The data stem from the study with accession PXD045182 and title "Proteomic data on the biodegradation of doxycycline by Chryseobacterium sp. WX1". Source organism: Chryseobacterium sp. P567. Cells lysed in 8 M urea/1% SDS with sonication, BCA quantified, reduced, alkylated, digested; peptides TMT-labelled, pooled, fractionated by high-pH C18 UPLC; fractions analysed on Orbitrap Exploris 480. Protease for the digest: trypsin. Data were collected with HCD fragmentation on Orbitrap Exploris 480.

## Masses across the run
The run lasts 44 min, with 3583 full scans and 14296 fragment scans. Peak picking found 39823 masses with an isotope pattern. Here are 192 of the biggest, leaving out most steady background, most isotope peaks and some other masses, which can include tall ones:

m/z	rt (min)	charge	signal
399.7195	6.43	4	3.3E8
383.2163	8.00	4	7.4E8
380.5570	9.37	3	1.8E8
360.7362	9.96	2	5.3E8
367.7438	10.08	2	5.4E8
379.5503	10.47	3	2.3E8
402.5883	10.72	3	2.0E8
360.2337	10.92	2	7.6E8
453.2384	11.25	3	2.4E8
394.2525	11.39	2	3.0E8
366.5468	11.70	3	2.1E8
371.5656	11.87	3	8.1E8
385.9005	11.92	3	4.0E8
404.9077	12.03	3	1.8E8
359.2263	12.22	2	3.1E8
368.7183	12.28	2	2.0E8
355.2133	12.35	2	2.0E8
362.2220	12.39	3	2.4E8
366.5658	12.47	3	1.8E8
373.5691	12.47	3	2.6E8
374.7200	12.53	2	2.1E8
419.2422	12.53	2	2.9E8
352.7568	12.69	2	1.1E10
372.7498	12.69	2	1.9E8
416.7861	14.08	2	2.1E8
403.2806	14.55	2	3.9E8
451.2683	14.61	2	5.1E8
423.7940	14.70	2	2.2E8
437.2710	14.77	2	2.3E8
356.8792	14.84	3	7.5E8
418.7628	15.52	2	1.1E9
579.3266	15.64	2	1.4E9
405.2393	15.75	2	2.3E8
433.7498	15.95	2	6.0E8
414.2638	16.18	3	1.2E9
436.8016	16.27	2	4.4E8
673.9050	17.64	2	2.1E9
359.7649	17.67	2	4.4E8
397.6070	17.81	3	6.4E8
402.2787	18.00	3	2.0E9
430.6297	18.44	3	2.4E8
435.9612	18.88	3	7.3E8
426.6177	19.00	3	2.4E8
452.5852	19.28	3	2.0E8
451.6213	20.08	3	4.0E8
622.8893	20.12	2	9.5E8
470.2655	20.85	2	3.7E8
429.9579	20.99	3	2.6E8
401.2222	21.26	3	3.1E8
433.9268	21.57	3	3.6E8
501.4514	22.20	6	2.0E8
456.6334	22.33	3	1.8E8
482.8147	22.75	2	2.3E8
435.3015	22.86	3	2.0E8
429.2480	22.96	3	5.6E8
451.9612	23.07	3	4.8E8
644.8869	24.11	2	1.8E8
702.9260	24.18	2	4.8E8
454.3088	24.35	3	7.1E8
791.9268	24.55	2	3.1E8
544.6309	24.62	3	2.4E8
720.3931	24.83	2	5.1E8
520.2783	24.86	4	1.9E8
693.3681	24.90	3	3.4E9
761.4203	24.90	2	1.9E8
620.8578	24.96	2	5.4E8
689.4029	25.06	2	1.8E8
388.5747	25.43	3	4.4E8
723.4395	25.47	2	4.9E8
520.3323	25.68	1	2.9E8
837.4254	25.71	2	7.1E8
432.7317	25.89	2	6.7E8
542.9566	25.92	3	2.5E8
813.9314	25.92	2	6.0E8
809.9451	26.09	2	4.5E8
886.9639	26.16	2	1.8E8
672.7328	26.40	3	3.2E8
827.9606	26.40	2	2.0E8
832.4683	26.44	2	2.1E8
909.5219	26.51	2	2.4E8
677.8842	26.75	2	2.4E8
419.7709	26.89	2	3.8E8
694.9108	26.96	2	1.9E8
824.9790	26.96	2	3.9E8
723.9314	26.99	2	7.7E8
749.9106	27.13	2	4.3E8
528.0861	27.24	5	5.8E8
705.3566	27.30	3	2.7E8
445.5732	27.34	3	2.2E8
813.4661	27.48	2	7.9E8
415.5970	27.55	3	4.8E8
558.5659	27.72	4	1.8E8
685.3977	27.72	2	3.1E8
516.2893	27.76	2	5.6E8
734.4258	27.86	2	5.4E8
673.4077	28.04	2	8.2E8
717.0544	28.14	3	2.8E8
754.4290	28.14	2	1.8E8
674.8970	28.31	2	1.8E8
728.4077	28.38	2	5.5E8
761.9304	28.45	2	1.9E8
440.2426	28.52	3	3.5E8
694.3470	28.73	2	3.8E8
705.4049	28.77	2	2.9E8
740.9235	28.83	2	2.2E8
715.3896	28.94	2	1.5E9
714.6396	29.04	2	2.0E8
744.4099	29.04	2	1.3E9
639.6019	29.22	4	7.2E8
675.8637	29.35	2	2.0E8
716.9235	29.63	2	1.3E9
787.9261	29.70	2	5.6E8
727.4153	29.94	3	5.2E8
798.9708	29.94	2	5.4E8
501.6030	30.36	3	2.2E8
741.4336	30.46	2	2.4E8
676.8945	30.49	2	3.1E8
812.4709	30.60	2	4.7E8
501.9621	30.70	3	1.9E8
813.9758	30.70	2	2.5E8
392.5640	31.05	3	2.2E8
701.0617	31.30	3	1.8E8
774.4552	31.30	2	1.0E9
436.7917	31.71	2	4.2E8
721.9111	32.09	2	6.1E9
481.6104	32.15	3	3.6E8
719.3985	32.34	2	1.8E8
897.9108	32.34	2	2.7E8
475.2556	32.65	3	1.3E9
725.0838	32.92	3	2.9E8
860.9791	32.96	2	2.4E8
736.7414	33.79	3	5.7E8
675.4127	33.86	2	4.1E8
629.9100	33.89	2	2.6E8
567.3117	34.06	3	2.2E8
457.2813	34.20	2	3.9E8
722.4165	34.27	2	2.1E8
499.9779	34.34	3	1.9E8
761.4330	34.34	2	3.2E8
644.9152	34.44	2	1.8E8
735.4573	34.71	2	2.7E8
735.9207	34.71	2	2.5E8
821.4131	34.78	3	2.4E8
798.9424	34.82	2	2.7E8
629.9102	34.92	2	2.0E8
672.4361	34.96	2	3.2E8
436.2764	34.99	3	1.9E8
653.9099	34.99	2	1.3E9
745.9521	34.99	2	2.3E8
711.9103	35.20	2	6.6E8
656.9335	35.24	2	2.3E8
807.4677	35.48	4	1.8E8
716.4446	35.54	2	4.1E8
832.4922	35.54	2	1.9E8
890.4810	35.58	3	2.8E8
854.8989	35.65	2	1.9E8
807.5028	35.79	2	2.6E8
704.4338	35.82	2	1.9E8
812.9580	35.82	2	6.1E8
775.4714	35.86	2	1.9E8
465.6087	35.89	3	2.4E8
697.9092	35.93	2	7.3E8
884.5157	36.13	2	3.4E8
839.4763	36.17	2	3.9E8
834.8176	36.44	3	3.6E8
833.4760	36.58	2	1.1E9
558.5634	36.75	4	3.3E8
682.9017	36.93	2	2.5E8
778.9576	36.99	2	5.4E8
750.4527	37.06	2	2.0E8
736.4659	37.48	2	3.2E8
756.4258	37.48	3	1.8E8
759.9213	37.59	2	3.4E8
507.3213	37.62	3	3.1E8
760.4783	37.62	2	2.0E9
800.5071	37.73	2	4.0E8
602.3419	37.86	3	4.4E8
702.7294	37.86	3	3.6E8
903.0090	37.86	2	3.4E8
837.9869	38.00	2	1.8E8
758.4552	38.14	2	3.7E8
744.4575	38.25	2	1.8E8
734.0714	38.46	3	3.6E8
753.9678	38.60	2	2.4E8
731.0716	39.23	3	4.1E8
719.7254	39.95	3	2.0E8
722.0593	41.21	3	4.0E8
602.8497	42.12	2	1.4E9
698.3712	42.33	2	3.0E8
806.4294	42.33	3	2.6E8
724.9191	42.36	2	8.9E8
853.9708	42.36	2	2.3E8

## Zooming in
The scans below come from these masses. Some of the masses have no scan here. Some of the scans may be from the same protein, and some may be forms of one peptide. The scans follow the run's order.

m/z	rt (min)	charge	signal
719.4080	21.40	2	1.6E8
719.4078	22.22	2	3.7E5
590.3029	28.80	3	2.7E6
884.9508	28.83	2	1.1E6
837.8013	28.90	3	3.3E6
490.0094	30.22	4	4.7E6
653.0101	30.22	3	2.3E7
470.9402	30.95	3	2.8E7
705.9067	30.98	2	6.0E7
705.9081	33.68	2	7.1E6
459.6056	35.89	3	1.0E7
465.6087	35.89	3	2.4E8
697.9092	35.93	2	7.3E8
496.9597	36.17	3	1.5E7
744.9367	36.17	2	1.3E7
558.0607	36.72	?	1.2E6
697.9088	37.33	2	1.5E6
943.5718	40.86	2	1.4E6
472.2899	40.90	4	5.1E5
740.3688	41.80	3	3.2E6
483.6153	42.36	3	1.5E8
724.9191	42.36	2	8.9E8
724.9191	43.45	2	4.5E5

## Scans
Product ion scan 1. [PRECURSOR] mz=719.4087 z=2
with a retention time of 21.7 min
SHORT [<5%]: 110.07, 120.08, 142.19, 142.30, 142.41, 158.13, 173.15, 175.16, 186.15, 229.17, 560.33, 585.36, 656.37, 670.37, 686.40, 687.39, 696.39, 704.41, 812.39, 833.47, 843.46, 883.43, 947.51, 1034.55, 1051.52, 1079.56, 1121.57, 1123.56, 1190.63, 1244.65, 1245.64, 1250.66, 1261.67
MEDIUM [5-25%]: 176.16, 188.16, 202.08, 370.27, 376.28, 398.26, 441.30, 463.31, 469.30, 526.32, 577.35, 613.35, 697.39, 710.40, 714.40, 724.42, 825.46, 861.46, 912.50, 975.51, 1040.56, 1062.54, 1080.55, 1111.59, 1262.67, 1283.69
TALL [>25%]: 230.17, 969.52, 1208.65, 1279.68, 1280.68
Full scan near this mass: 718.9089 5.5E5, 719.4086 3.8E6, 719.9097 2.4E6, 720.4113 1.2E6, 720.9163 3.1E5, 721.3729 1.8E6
Likeliest peptide: (+229.16)-PAAGSTFNSK(+229.16) - very high
Peak labels: 120.08 F immonium; 230.17 intact tag; 370.27 a2; 376.28 y1; 398.26 b2; 441.30 a3; 463.31 y2; 469.30 b3; 526.32 b4; 560.33 y3-NH3; 577.35 y3; 585.36 a5; 613.35 b5; 686.40 a6; 696.39 b6-H2O; 710.40 precursor-H2O²⁺; 714.40 b6; 724.42 y4; 825.46 y5; 833.47 a7; 843.46 b7-H2O; 861.46 b7; 912.50 y6; 947.51 a8; 969.52 y7; 975.51 b8; 1034.55 a9; 1040.56 y8; 1062.54 b9; 1111.59 y9

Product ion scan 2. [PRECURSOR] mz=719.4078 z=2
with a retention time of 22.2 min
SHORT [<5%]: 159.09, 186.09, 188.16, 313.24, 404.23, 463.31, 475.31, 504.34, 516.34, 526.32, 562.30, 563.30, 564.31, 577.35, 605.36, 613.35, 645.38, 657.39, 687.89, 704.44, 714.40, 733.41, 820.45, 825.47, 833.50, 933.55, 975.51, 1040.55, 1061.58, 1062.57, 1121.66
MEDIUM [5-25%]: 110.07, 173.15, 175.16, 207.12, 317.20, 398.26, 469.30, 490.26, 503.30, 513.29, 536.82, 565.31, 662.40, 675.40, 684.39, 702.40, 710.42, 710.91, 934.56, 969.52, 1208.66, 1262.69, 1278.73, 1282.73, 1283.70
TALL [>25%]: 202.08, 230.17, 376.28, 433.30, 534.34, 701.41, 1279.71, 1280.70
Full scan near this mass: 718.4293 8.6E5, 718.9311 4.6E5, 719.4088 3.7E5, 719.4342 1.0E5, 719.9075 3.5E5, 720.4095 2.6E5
Same precursor as scan 1. The peaks in common include scan 1's b6, b8, y1, y2, y3, y5, y7 and y8.
Likeliest peptide: (+229.16)-PAAGSTFNSK(+229.16) - high
Peak labels: 230.17 intact tag; 376.28 y1; 398.26 b2; 404.23 y5-H2O²⁺; 463.31 y2; 469.30 b3; 526.32 b4; 577.35 y3; 613.35 b5; 714.40 b6; 825.47 y5; 969.52 y7; 975.51 b8; 1040.55 y8

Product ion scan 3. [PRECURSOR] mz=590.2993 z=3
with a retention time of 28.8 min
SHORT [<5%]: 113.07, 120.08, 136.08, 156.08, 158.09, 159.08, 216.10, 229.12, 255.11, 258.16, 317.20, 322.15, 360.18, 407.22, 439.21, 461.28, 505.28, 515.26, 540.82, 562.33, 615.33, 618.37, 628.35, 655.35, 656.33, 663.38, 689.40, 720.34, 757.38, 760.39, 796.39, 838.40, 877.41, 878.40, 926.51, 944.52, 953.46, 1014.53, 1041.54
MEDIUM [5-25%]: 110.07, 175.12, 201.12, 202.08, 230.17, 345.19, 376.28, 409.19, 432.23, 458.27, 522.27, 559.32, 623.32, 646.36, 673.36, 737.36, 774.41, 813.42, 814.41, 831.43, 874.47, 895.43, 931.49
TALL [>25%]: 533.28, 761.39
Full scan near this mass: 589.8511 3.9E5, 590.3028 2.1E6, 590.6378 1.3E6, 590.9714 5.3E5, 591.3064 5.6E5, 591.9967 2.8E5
Likeliest peptide: (+229.16)-SDTLDIGTNTLSM(+15.99)R - high
Peak labels: 158.09 y1-NH3; 159.08 int GT; 175.12 y1; 201.12 int LS; 216.10 int TN; 229.12 int LD; 230.17 intact tag; 258.16 y2-CH4SO; 317.20 b1; 322.15 y2; 345.19 y3-CH4SO; 360.18 y6-H2O²⁺; 409.19 y3; 432.23 b2; 439.21 y8-H2O²⁺; 458.27 y4-CH4SO; 505.28 a3; 515.26 b3-H2O; 522.27 y4; 533.28 b3; 559.32 y5-CH4SO; 618.37 a4; 623.32 y5; 628.35 b4-H2O; 646.36 b4; 673.36 y6-CH4SO; 720.34 y6-NH3; 737.36 y6; 761.39 b5; 774.41 y7-CH4SO; 831.43 y8-CH4SO; 838.40 y7; 874.47 b6; 877.41 y8-H2O; 878.40 y8-NH3; 895.43 y8; 931.49 b7; 944.52 y9-CH4SO; 1014.53 b8-H2O

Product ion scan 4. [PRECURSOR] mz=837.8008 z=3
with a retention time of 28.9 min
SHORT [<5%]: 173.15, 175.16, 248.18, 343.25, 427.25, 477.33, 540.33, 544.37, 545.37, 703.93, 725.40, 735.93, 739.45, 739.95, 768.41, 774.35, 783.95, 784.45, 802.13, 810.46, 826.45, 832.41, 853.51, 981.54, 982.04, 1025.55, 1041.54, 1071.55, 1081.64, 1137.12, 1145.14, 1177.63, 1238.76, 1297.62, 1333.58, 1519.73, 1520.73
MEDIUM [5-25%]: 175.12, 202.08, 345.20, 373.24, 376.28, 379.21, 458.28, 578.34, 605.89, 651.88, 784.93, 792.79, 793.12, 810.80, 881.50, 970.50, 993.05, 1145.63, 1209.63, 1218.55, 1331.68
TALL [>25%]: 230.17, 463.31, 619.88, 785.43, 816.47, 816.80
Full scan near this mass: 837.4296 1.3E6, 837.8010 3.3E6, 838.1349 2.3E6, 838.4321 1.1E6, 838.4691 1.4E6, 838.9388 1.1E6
Likeliest peptide: (+229.16)-M(+15.99)NLNNIK(+229.16)PAAGSTFN(+0.98)SK(+229.16) - very high
Peak labels: 230.17 intact tag; 376.28 y1; 427.25 b2-CH4SO; 463.31 y2; 540.33 b3-CH4SO; 578.34 y3; 651.88 b7²⁺; 725.40 y4; 735.93 b9²⁺; 783.95 y11²⁺; 784.45 y11²⁺ 13C; 816.47 precursor-CH4SO³⁺; 816.80 precursor-CH4SO³⁺ 13C; 826.45 y5; 881.50 b6-CH4SO; 970.50 y7; 1041.54 y8; 1209.63 y10; 1238.76 b7-CH4SO

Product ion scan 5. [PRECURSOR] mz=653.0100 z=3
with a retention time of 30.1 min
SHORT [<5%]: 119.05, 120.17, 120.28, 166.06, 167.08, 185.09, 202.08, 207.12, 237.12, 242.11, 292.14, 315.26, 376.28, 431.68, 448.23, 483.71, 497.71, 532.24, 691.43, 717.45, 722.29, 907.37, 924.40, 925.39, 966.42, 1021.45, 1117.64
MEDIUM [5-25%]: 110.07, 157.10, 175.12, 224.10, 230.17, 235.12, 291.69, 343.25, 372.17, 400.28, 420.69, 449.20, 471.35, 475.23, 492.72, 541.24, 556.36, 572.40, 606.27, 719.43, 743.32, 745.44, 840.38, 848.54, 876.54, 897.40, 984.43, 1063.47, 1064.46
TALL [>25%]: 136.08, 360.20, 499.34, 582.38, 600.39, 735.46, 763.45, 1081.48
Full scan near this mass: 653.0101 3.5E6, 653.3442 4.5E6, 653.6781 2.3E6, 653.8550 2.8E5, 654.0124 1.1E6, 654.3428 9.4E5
Likeliest peptide: (+229.16)-LGVTYIPSGPHMDGQR - very high
Peak labels: 110.07 H immonium; 136.08 Y immonium; 157.10 int GV; 167.08 int PS-H2O; 175.12 y1; 185.09 int PS; 207.12 int PH-CO; 224.10 int PSG-H2O; 230.17 intact tag; 235.12 int PH; 242.11 int PSG; 292.14 int GPH; 315.26 a1; 343.25 b1; 360.20 y3; 372.17 y6²⁺; 400.28 b2; 420.69 y7²⁺; 449.20 y8²⁺; 471.35 a3; 475.23 y4; 483.71 y9-H2O²⁺; 492.72 y9²⁺; 499.34 b3; 532.24 y10-H2O²⁺; 541.24 y10²⁺; 572.40 a4; 582.38 b4-H2O; 600.39 b4; 606.27 y5; 735.46 a5; 743.32 y6; 745.44 b5-H2O; 763.45 b5; 840.38 y7; 848.54 a6; 876.54 b6; 897.40 y8; 966.42 y9-H2O; 984.43 y9; 1063.47 y10-H2O; 1064.46 y10-NH3; 1081.48 y10; 1117.64 b9

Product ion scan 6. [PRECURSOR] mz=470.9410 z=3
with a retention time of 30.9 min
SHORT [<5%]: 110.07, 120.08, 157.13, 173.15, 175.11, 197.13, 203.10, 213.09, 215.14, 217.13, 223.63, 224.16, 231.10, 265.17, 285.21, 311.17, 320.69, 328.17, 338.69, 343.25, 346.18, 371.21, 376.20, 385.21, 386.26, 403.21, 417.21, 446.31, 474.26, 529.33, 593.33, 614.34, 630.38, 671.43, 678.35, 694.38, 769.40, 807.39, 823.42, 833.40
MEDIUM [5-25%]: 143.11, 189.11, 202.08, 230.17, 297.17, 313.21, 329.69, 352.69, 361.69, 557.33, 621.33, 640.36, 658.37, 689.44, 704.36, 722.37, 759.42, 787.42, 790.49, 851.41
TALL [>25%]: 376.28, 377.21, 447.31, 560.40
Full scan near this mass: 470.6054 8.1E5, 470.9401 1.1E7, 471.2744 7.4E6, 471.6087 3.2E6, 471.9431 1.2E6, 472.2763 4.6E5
Likeliest peptide: (+229.16)-M(+15.99)PFTEIAK(+229.16) - very high
Peak labels: 120.08 F immonium; 203.10 int TE-CO; 213.09 int TE-H2O; 224.16 y2²⁺; 230.17 intact tag; 231.10 int TE; 328.17 int PFT-H2O; 346.18 int PFT; 376.28 y1; 377.21 b1; 447.31 y2; 474.26 b2; 557.33 b3-CH4SO; 560.40 y3; 593.33 a3; 621.33 b3; 658.37 b4-CH4SO; 671.43 y4-H2O; 689.44 y4; 694.38 a4; 704.36 b4-H2O; 722.37 b4; 787.42 b5-CH4SO; 790.49 y5; 823.42 a5; 833.40 b5-H2O; 851.41 b5

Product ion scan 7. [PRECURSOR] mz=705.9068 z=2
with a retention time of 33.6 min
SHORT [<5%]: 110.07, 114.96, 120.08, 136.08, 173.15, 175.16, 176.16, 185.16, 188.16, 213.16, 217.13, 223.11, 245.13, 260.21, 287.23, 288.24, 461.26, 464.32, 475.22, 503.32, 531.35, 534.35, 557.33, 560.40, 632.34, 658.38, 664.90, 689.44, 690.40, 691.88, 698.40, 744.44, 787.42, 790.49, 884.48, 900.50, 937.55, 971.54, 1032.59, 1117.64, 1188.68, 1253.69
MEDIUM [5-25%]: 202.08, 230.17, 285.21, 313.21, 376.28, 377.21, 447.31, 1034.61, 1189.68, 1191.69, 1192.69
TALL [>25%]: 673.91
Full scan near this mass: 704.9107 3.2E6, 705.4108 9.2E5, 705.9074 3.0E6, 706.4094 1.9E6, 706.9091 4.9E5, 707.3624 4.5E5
The same neutral mass as scan 6, in a different charge state, but 3 min later. Shared peaks include that scan's b1, y1, y2, y3, y4 and y5.
Likeliest peptide: (+229.16)-M(+15.99)PFTEIAK(+229.16) - very high
Peak labels: 120.08 F immonium; 230.17 intact tag; 376.28 y1; 377.21 b1; 447.31 y2; 475.22 int PFTE; 557.33 b3-CH4SO; 560.40 y3; 658.38 b4-CH4SO; 673.91 precursor-CH4SO²⁺; 689.44 y4; 787.42 b5-CH4SO; 790.49 y5; 900.50 b6-CH4SO; 937.55 y6; 971.54 b7-CH4SO; 1034.61 y7

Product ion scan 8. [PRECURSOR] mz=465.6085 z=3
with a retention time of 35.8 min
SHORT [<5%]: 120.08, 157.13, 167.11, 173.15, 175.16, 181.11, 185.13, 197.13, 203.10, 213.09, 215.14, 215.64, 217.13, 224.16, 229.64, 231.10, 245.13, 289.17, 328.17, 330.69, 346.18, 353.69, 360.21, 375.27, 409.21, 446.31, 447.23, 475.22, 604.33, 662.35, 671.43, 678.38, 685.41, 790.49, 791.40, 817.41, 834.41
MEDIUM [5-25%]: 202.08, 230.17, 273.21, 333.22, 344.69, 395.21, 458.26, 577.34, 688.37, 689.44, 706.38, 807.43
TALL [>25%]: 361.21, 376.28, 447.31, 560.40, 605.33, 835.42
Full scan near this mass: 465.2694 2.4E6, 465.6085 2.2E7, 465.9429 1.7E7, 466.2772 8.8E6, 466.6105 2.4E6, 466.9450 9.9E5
Against scan 7, the neutral mass is about 16.00 Da lighter. The peaks in common include scan 7's y1, y2, y3, y4 and y5. Shifted by that mass: that scan's b1 to 361.21.
Likeliest peptide: (+229.16)-MPFTEIAK(+229.16) - very high
Peak labels: 120.08 F immonium; 157.13 int IA-CO; 185.13 int IA; 203.10 int TE-CO; 213.09 int TE-H2O; 217.13 int PF-CO; 224.16 y2²⁺; 230.17 intact tag; 231.10 int TE; 245.13 int PF; 328.17 int PFT-H2O; 333.22 a1; 346.18 int PFT; 361.21 b1; 376.28 y1; 447.31 y2; 458.26 b2; 475.22 int PFTE; 560.40 y3; 577.34 a3; 605.33 b3; 671.43 y4-H2O; 678.38 a4; 688.37 b4-H2O; 689.44 y4; 706.38 b4; 790.49 y5; 807.43 a5; 817.41 b5-H2O; 835.42 b5

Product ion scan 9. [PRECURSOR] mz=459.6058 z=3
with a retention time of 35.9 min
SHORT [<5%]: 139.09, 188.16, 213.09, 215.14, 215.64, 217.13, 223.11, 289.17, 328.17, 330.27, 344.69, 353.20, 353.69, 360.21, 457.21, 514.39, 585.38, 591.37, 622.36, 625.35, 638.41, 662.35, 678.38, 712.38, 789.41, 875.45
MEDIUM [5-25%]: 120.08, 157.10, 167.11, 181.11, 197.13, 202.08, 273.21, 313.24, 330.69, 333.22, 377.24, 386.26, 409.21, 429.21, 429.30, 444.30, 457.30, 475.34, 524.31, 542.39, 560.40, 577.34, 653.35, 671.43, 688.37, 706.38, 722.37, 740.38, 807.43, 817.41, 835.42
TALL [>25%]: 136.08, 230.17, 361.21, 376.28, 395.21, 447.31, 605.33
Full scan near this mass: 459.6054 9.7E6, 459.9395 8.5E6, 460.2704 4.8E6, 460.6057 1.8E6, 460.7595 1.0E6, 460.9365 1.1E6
Against scan 8, this peptide measures about 18.01 Da lighter. Shared peaks include scan 8's b1, b3, b4, y1, y2 and y3. Shifted by that mass: that scan's b5 to 817.41, y4 to 671.43.
Likeliest peptide: (+229.16)-MPFTE(-18.01)IAK(+229.16) - moderate; (+229.16)-MPFT(-18.01)EIAK(+229.16) - very low
Same sequence; the site is what is uncertain.
Peak labels, assuming the first: 120.08 F immonium; 213.09 int TE(-18.01); 230.17 intact tag; 333.22 a1; 361.21 b1; 376.28 y1; 429.30 y2-H2O; 447.31 y2; 457.21 int PFTE(-18.01); 542.39 y3-H2O; 560.40 y3; 577.34 a3; 605.33 b3; 671.43 y4; 678.38 a4; 688.37 b4-H2O; 706.38 b4; 817.41 b5

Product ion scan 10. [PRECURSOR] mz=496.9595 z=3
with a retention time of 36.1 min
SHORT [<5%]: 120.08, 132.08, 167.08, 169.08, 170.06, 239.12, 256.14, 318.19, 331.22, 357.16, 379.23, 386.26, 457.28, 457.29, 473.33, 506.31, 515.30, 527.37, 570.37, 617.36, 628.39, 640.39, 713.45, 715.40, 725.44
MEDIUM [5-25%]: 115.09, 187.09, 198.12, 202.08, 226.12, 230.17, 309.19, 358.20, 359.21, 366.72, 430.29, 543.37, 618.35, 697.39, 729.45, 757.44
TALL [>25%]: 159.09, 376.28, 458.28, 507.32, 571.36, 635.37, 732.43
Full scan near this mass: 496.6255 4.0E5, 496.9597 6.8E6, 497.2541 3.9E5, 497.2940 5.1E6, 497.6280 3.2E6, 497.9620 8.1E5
Likeliest peptide: (+229.16)-EVIWPQMK(+229.16) - high; (+229.16)-EVLWPQMK(+229.16) - very low
The I/L forms fit the peaks equally well.
Peak labels, assuming the first: 159.09 W immonium; 198.12 int PQ-CO; 226.12 int PQ; 230.17 intact tag; 318.19 y3²⁺; 331.22 a1; 357.16 int PQM; 358.20 y4-NH3²⁺; 359.21 b1; 366.72 y4²⁺; 376.28 y1; 430.29 a2; 458.28 b2; 507.32 y2; 543.37 a3; 571.36 b3; 617.36 y3-H2O; 618.35 y3-NH3; 635.37 y3; 715.40 y4-NH3; 729.45 a4; 732.43 y4; 757.44 b4

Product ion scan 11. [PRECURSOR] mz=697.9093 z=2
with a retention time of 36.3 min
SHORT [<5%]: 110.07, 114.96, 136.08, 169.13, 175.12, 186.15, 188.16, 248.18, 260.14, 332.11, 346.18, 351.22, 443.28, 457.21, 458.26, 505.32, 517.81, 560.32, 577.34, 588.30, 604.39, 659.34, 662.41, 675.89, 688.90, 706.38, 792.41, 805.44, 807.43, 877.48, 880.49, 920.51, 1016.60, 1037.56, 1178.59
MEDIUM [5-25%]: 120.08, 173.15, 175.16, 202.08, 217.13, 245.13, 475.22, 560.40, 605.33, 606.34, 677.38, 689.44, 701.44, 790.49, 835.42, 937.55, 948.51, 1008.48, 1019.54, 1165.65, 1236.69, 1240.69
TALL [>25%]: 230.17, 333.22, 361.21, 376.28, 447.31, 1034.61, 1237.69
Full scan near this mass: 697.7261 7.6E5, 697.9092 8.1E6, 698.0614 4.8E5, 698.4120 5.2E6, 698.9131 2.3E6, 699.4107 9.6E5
The same neutral mass as scan 8, at another charge. Recurring here: scan 8's b3, b4, b5, y1, y2, y3, y4 and y5.
Likeliest peptide: (+229.16)-MPFTEIAK(+229.16) - very high
Peak labels: 120.08 F immonium; 217.13 int PF-CO; 230.17 intact tag; 245.13 int PF; 333.22 a1; 346.18 int PFT; 361.21 b1; 376.28 y1; 447.31 y2; 458.26 b2; 475.22 int PFTE; 517.81 y7²⁺; 560.40 y3; 577.34 a3; 588.30 int PFTEI; 605.33 b3; 659.34 int PFTEIA; 688.90 precursor-H2O²⁺; 689.44 y4; 706.38 b4; 790.49 y5; 807.43 a5; 835.42 b5; 920.51 a6; 937.55 y6; 948.51 b6; 1016.60 y7-H2O; 1019.54 b7; 1034.61 y7

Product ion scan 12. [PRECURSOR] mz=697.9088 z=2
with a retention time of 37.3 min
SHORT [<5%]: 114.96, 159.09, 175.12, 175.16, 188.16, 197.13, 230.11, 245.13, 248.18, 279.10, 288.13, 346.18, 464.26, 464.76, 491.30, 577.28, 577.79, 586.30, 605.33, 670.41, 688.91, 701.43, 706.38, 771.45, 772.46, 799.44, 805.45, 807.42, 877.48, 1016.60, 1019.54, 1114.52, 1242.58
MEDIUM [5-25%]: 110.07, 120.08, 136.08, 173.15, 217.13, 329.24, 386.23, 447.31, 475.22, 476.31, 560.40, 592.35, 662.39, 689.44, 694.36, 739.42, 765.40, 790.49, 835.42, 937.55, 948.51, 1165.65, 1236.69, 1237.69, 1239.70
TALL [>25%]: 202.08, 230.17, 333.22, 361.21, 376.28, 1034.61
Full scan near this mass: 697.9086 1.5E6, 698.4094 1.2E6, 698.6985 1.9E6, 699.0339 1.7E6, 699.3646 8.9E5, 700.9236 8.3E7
Same neutral mass as scan 8, at another charge, but 2 min later. The peaks in common include that scan's b3, b4, b5, y1, y2, y3, y4 and y5.
Likeliest peptide: (+229.16)-MPFTEIAK(+229.16) - very high
Peak labels: 120.08 F immonium; 217.13 int PF-CO; 230.17 intact tag; 245.13 int PF; 333.22 a1; 346.18 int PFT; 361.21 b1; 376.28 y1; 447.31 y2; 475.22 int PFTE; 560.40 y3; 605.33 b3; 688.91 precursor-H2O²⁺; 689.44 y4; 706.38 b4; 790.49 y5; 807.42 a5; 835.42 b5; 937.55 y6; 948.51 b6; 1016.60 y7-H2O; 1019.54 b7; 1034.61 y7

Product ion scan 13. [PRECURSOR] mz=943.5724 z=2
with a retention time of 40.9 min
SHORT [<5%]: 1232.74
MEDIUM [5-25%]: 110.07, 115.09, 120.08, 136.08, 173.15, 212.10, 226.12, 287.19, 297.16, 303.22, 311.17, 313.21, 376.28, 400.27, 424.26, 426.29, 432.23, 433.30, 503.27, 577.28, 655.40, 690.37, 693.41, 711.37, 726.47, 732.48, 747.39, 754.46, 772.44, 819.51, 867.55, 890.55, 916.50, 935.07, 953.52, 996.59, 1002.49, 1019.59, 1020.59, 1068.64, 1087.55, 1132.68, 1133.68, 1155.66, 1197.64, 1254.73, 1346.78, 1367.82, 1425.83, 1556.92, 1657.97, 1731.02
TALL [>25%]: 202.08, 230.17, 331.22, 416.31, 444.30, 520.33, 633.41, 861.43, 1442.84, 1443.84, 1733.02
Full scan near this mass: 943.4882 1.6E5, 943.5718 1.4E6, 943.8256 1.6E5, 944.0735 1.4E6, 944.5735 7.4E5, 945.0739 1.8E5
Likeliest peptide: (+229.16)-TIPNVIEASVISGK(+229.16) - very high
Peak labels: 212.10 int PN; 230.17 intact tag; 303.22 a1; 311.17 int PNV; 331.22 b1; 376.28 y1; 416.31 a2; 424.26 int IPNV; 426.29 b2-H2O; 433.30 y2; 444.30 b2; 520.33 y3; 633.41 y4; 655.40 b4; 726.47 a5; 732.48 y5; 754.46 b5; 819.51 y6; 867.55 b6; 890.55 y7; 935.07 precursor-NH3²⁺; 996.59 b7; 1019.59 y8; 1020.59 y8 13C; 1132.68 y9; 1133.68 y9 13C; 1442.84 y12

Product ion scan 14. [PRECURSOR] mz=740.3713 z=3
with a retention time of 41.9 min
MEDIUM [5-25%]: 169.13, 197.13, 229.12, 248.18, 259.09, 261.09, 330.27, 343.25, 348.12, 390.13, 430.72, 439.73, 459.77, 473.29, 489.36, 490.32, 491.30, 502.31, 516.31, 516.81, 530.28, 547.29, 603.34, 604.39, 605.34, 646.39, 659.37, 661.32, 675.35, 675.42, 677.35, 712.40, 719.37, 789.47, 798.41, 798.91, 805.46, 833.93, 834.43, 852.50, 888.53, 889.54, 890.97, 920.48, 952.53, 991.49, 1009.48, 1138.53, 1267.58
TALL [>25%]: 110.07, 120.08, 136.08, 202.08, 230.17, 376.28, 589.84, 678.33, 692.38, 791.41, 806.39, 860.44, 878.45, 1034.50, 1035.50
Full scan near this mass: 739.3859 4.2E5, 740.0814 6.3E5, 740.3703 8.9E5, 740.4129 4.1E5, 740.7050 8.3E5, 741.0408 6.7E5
Likeliest peptide: (+229.16)-TESMISMEEFLSDK(+229.16)N - very high
Peak labels: 120.08 F immonium; 230.17 intact tag; 348.12 int ESM; 390.13 int MEE; 473.29 y2-NH3; 490.32 y2; 547.29 b3; 605.34 y3; 675.35 y4-NH3; 678.33 b4; 692.38 y4; 791.41 b5; 805.46 y5; 860.44 b6-H2O; 878.45 b6; 952.53 y6; 991.49 b7-H2O; 1009.48 b7; 1035.50 b14-NH3²⁺; 1138.53 b8; 1267.58 b9

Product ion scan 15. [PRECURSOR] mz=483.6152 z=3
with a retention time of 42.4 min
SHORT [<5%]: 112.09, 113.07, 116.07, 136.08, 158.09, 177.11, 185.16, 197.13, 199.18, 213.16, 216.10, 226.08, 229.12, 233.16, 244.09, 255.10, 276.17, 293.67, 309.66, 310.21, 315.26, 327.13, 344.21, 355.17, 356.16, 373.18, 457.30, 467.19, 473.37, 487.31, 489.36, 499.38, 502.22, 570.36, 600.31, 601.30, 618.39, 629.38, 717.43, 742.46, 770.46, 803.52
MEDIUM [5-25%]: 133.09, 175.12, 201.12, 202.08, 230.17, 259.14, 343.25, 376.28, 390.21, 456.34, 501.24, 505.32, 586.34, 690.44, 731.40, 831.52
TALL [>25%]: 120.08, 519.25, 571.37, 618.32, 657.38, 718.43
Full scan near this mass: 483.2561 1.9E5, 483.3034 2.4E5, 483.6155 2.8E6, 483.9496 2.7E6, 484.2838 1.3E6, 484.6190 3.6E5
Likeliest peptide: (+229.16)-ILDFLVENTR - very high
Peak labels: 112.09 R-NH3 immonium; 120.08 F immonium; 158.09 y1-NH3; 175.12 y1; 185.16 int LV-CO; 201.12 int LD-CO; 213.16 int LV; 216.10 int NT; 226.08 int EN-H2O; 229.12 int LD; 230.17 intact tag; 244.09 int EN; 259.14 y2-NH3; 276.17 y2; 309.66 y5²⁺; 315.26 a1; 343.25 b1; 373.18 y3-NH3; 390.21 y3; 456.34 b2; 501.24 y4-H2O; 502.22 y4-NH3; 519.25 y4; 571.37 b3; 600.31 y5-H2O; 601.30 y5-NH3; 618.32 y5; 690.44 a4; 718.43 b4; 731.40 y6; 803.52 a5; 831.52 b5

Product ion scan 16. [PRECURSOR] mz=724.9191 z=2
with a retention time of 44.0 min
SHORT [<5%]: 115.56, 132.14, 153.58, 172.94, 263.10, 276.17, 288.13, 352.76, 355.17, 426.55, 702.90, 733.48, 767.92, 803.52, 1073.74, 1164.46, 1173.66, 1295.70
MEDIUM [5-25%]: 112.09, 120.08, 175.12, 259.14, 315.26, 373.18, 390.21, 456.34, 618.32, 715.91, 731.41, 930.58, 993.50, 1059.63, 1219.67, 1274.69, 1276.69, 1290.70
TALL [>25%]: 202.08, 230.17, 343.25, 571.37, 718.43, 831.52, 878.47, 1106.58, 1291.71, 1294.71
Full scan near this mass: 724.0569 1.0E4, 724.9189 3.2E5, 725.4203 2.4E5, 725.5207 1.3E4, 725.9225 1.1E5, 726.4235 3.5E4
Same neutral mass as scan 15, in a different charge state, but 2 min later. Shared peaks include that scan's b3, b4, b5, y1, y2, y3, y5 and y6.
Likeliest peptide: (+229.16)-ILDFLVENTR - very high
Peak labels: 112.09 R-NH3 immonium; 120.08 F immonium; 175.12 y1; 230.17 intact tag; 259.14 y2-NH3; 263.10 int DF; 276.17 y2; 315.26 a1; 343.25 b1; 373.18 y3-NH3; 390.21 y3; 456.34 b2; 571.37 b3; 618.32 y5; 715.91 precursor-H2O²⁺; 718.43 b4; 731.41 y6; 803.52 a5; 831.52 b5; 878.47 y7; 930.58 b6; 993.50 y8; 1059.63 b7; 1106.58 y9; 1173.66 b8

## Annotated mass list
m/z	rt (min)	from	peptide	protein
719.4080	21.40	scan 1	(+229.16)-PAAGSTFNSK(+229.16)	rplO
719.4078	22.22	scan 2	(+229.16)-PAAGSTFNSK(+229.16)	rplO
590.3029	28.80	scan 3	(+229.16)-SDTLDIGTNTLSM(+15.99)R	Vgr family protein (A0A411DSY7)
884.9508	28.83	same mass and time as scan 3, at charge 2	(+229.16)-SDTLDIGTNTLSM(+15.99)R	Vgr family protein (A0A411DSY7)
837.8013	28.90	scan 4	(+229.16)-M(+15.99)NLNNIK(+229.16)PAAGSTFN(+0.98)SK(+229.16)	rplO
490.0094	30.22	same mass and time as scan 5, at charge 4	(+229.16)-LGVTYIPSGPHMDGQR	Type VI secretion system baseplate subunit TssG (A0A411DN49)
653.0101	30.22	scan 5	(+229.16)-LGVTYIPSGPHMDGQR	Type VI secretion system baseplate subunit TssG (A0A411DN49)
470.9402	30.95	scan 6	(+229.16)-M(+15.99)PFTEIAK(+229.16)	AsnC family transcriptional regulator (A0A411DQ01)
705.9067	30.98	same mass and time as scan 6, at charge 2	(+229.16)-M(+15.99)PFTEIAK(+229.16)	AsnC family transcriptional regulator (A0A411DQ01)
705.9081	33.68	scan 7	(+229.16)-M(+15.99)PFTEIAK(+229.16)	AsnC family transcriptional regulator (A0A411DQ01)
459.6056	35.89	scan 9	(+229.16)-MPFTE(-18.01)IAK(+229.16) (site uncertain)	AsnC family transcriptional regulator (A0A411DQ01)
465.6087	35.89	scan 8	(+229.16)-MPFTEIAK(+229.16)	AsnC family transcriptional regulator (A0A411DQ01)
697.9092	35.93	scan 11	(+229.16)-MPFTEIAK(+229.16)	AsnC family transcriptional regulator (A0A411DQ01)
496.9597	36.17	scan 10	(+229.16)-EVIWPQMK(+229.16)	G-D-S-L family lipolytic protein (A0A411DM09)
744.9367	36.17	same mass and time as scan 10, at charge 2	(+229.16)-EVIWPQMK(+229.16)	G-D-S-L family lipolytic protein (A0A411DM09)
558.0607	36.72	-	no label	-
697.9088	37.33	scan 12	(+229.16)-MPFTEIAK(+229.16)	AsnC family transcriptional regulator (A0A411DQ01)
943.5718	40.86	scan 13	(+229.16)-TIPNVIEASVISGK(+229.16)	AsnC family transcriptional regulator (A0A411DQ01)
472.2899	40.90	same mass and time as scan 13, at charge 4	(+229.16)-TIPNVIEASVISGK(+229.16)	AsnC family transcriptional regulator (A0A411DQ01)
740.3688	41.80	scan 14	(+229.16)-TESMISMEEFLSDK(+229.16)N	AsnC family transcriptional regulator (A0A411DQ01)
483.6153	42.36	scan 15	(+229.16)-ILDFLVENTR	AsnC family transcriptional regulator (A0A411DQ01)
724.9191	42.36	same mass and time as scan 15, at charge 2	(+229.16)-ILDFLVENTR	AsnC family transcriptional regulator (A0A411DQ01)
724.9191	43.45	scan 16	(+229.16)-ILDFLVENTR	AsnC family transcriptional regulator (A0A411DQ01)

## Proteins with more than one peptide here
- Scans 1, 2 and 4: 2 peptides of Large ribosomal subunit protein uL15 (rplO, A0A1N7MVT5, Chryseobacterium gambrini). These scans cover residues 1-17 of its 149 residues.
- Scans 6, 7, 8, 9, 11, 12, 13, 14, 15 and 16: 4 peptides of AsnC family transcriptional regulator (EU348_15220, A0A411DQ01, Chryseobacterium indologenes). These scans cover residues 12-29, 90-103 and 134-148 of its 156 residues.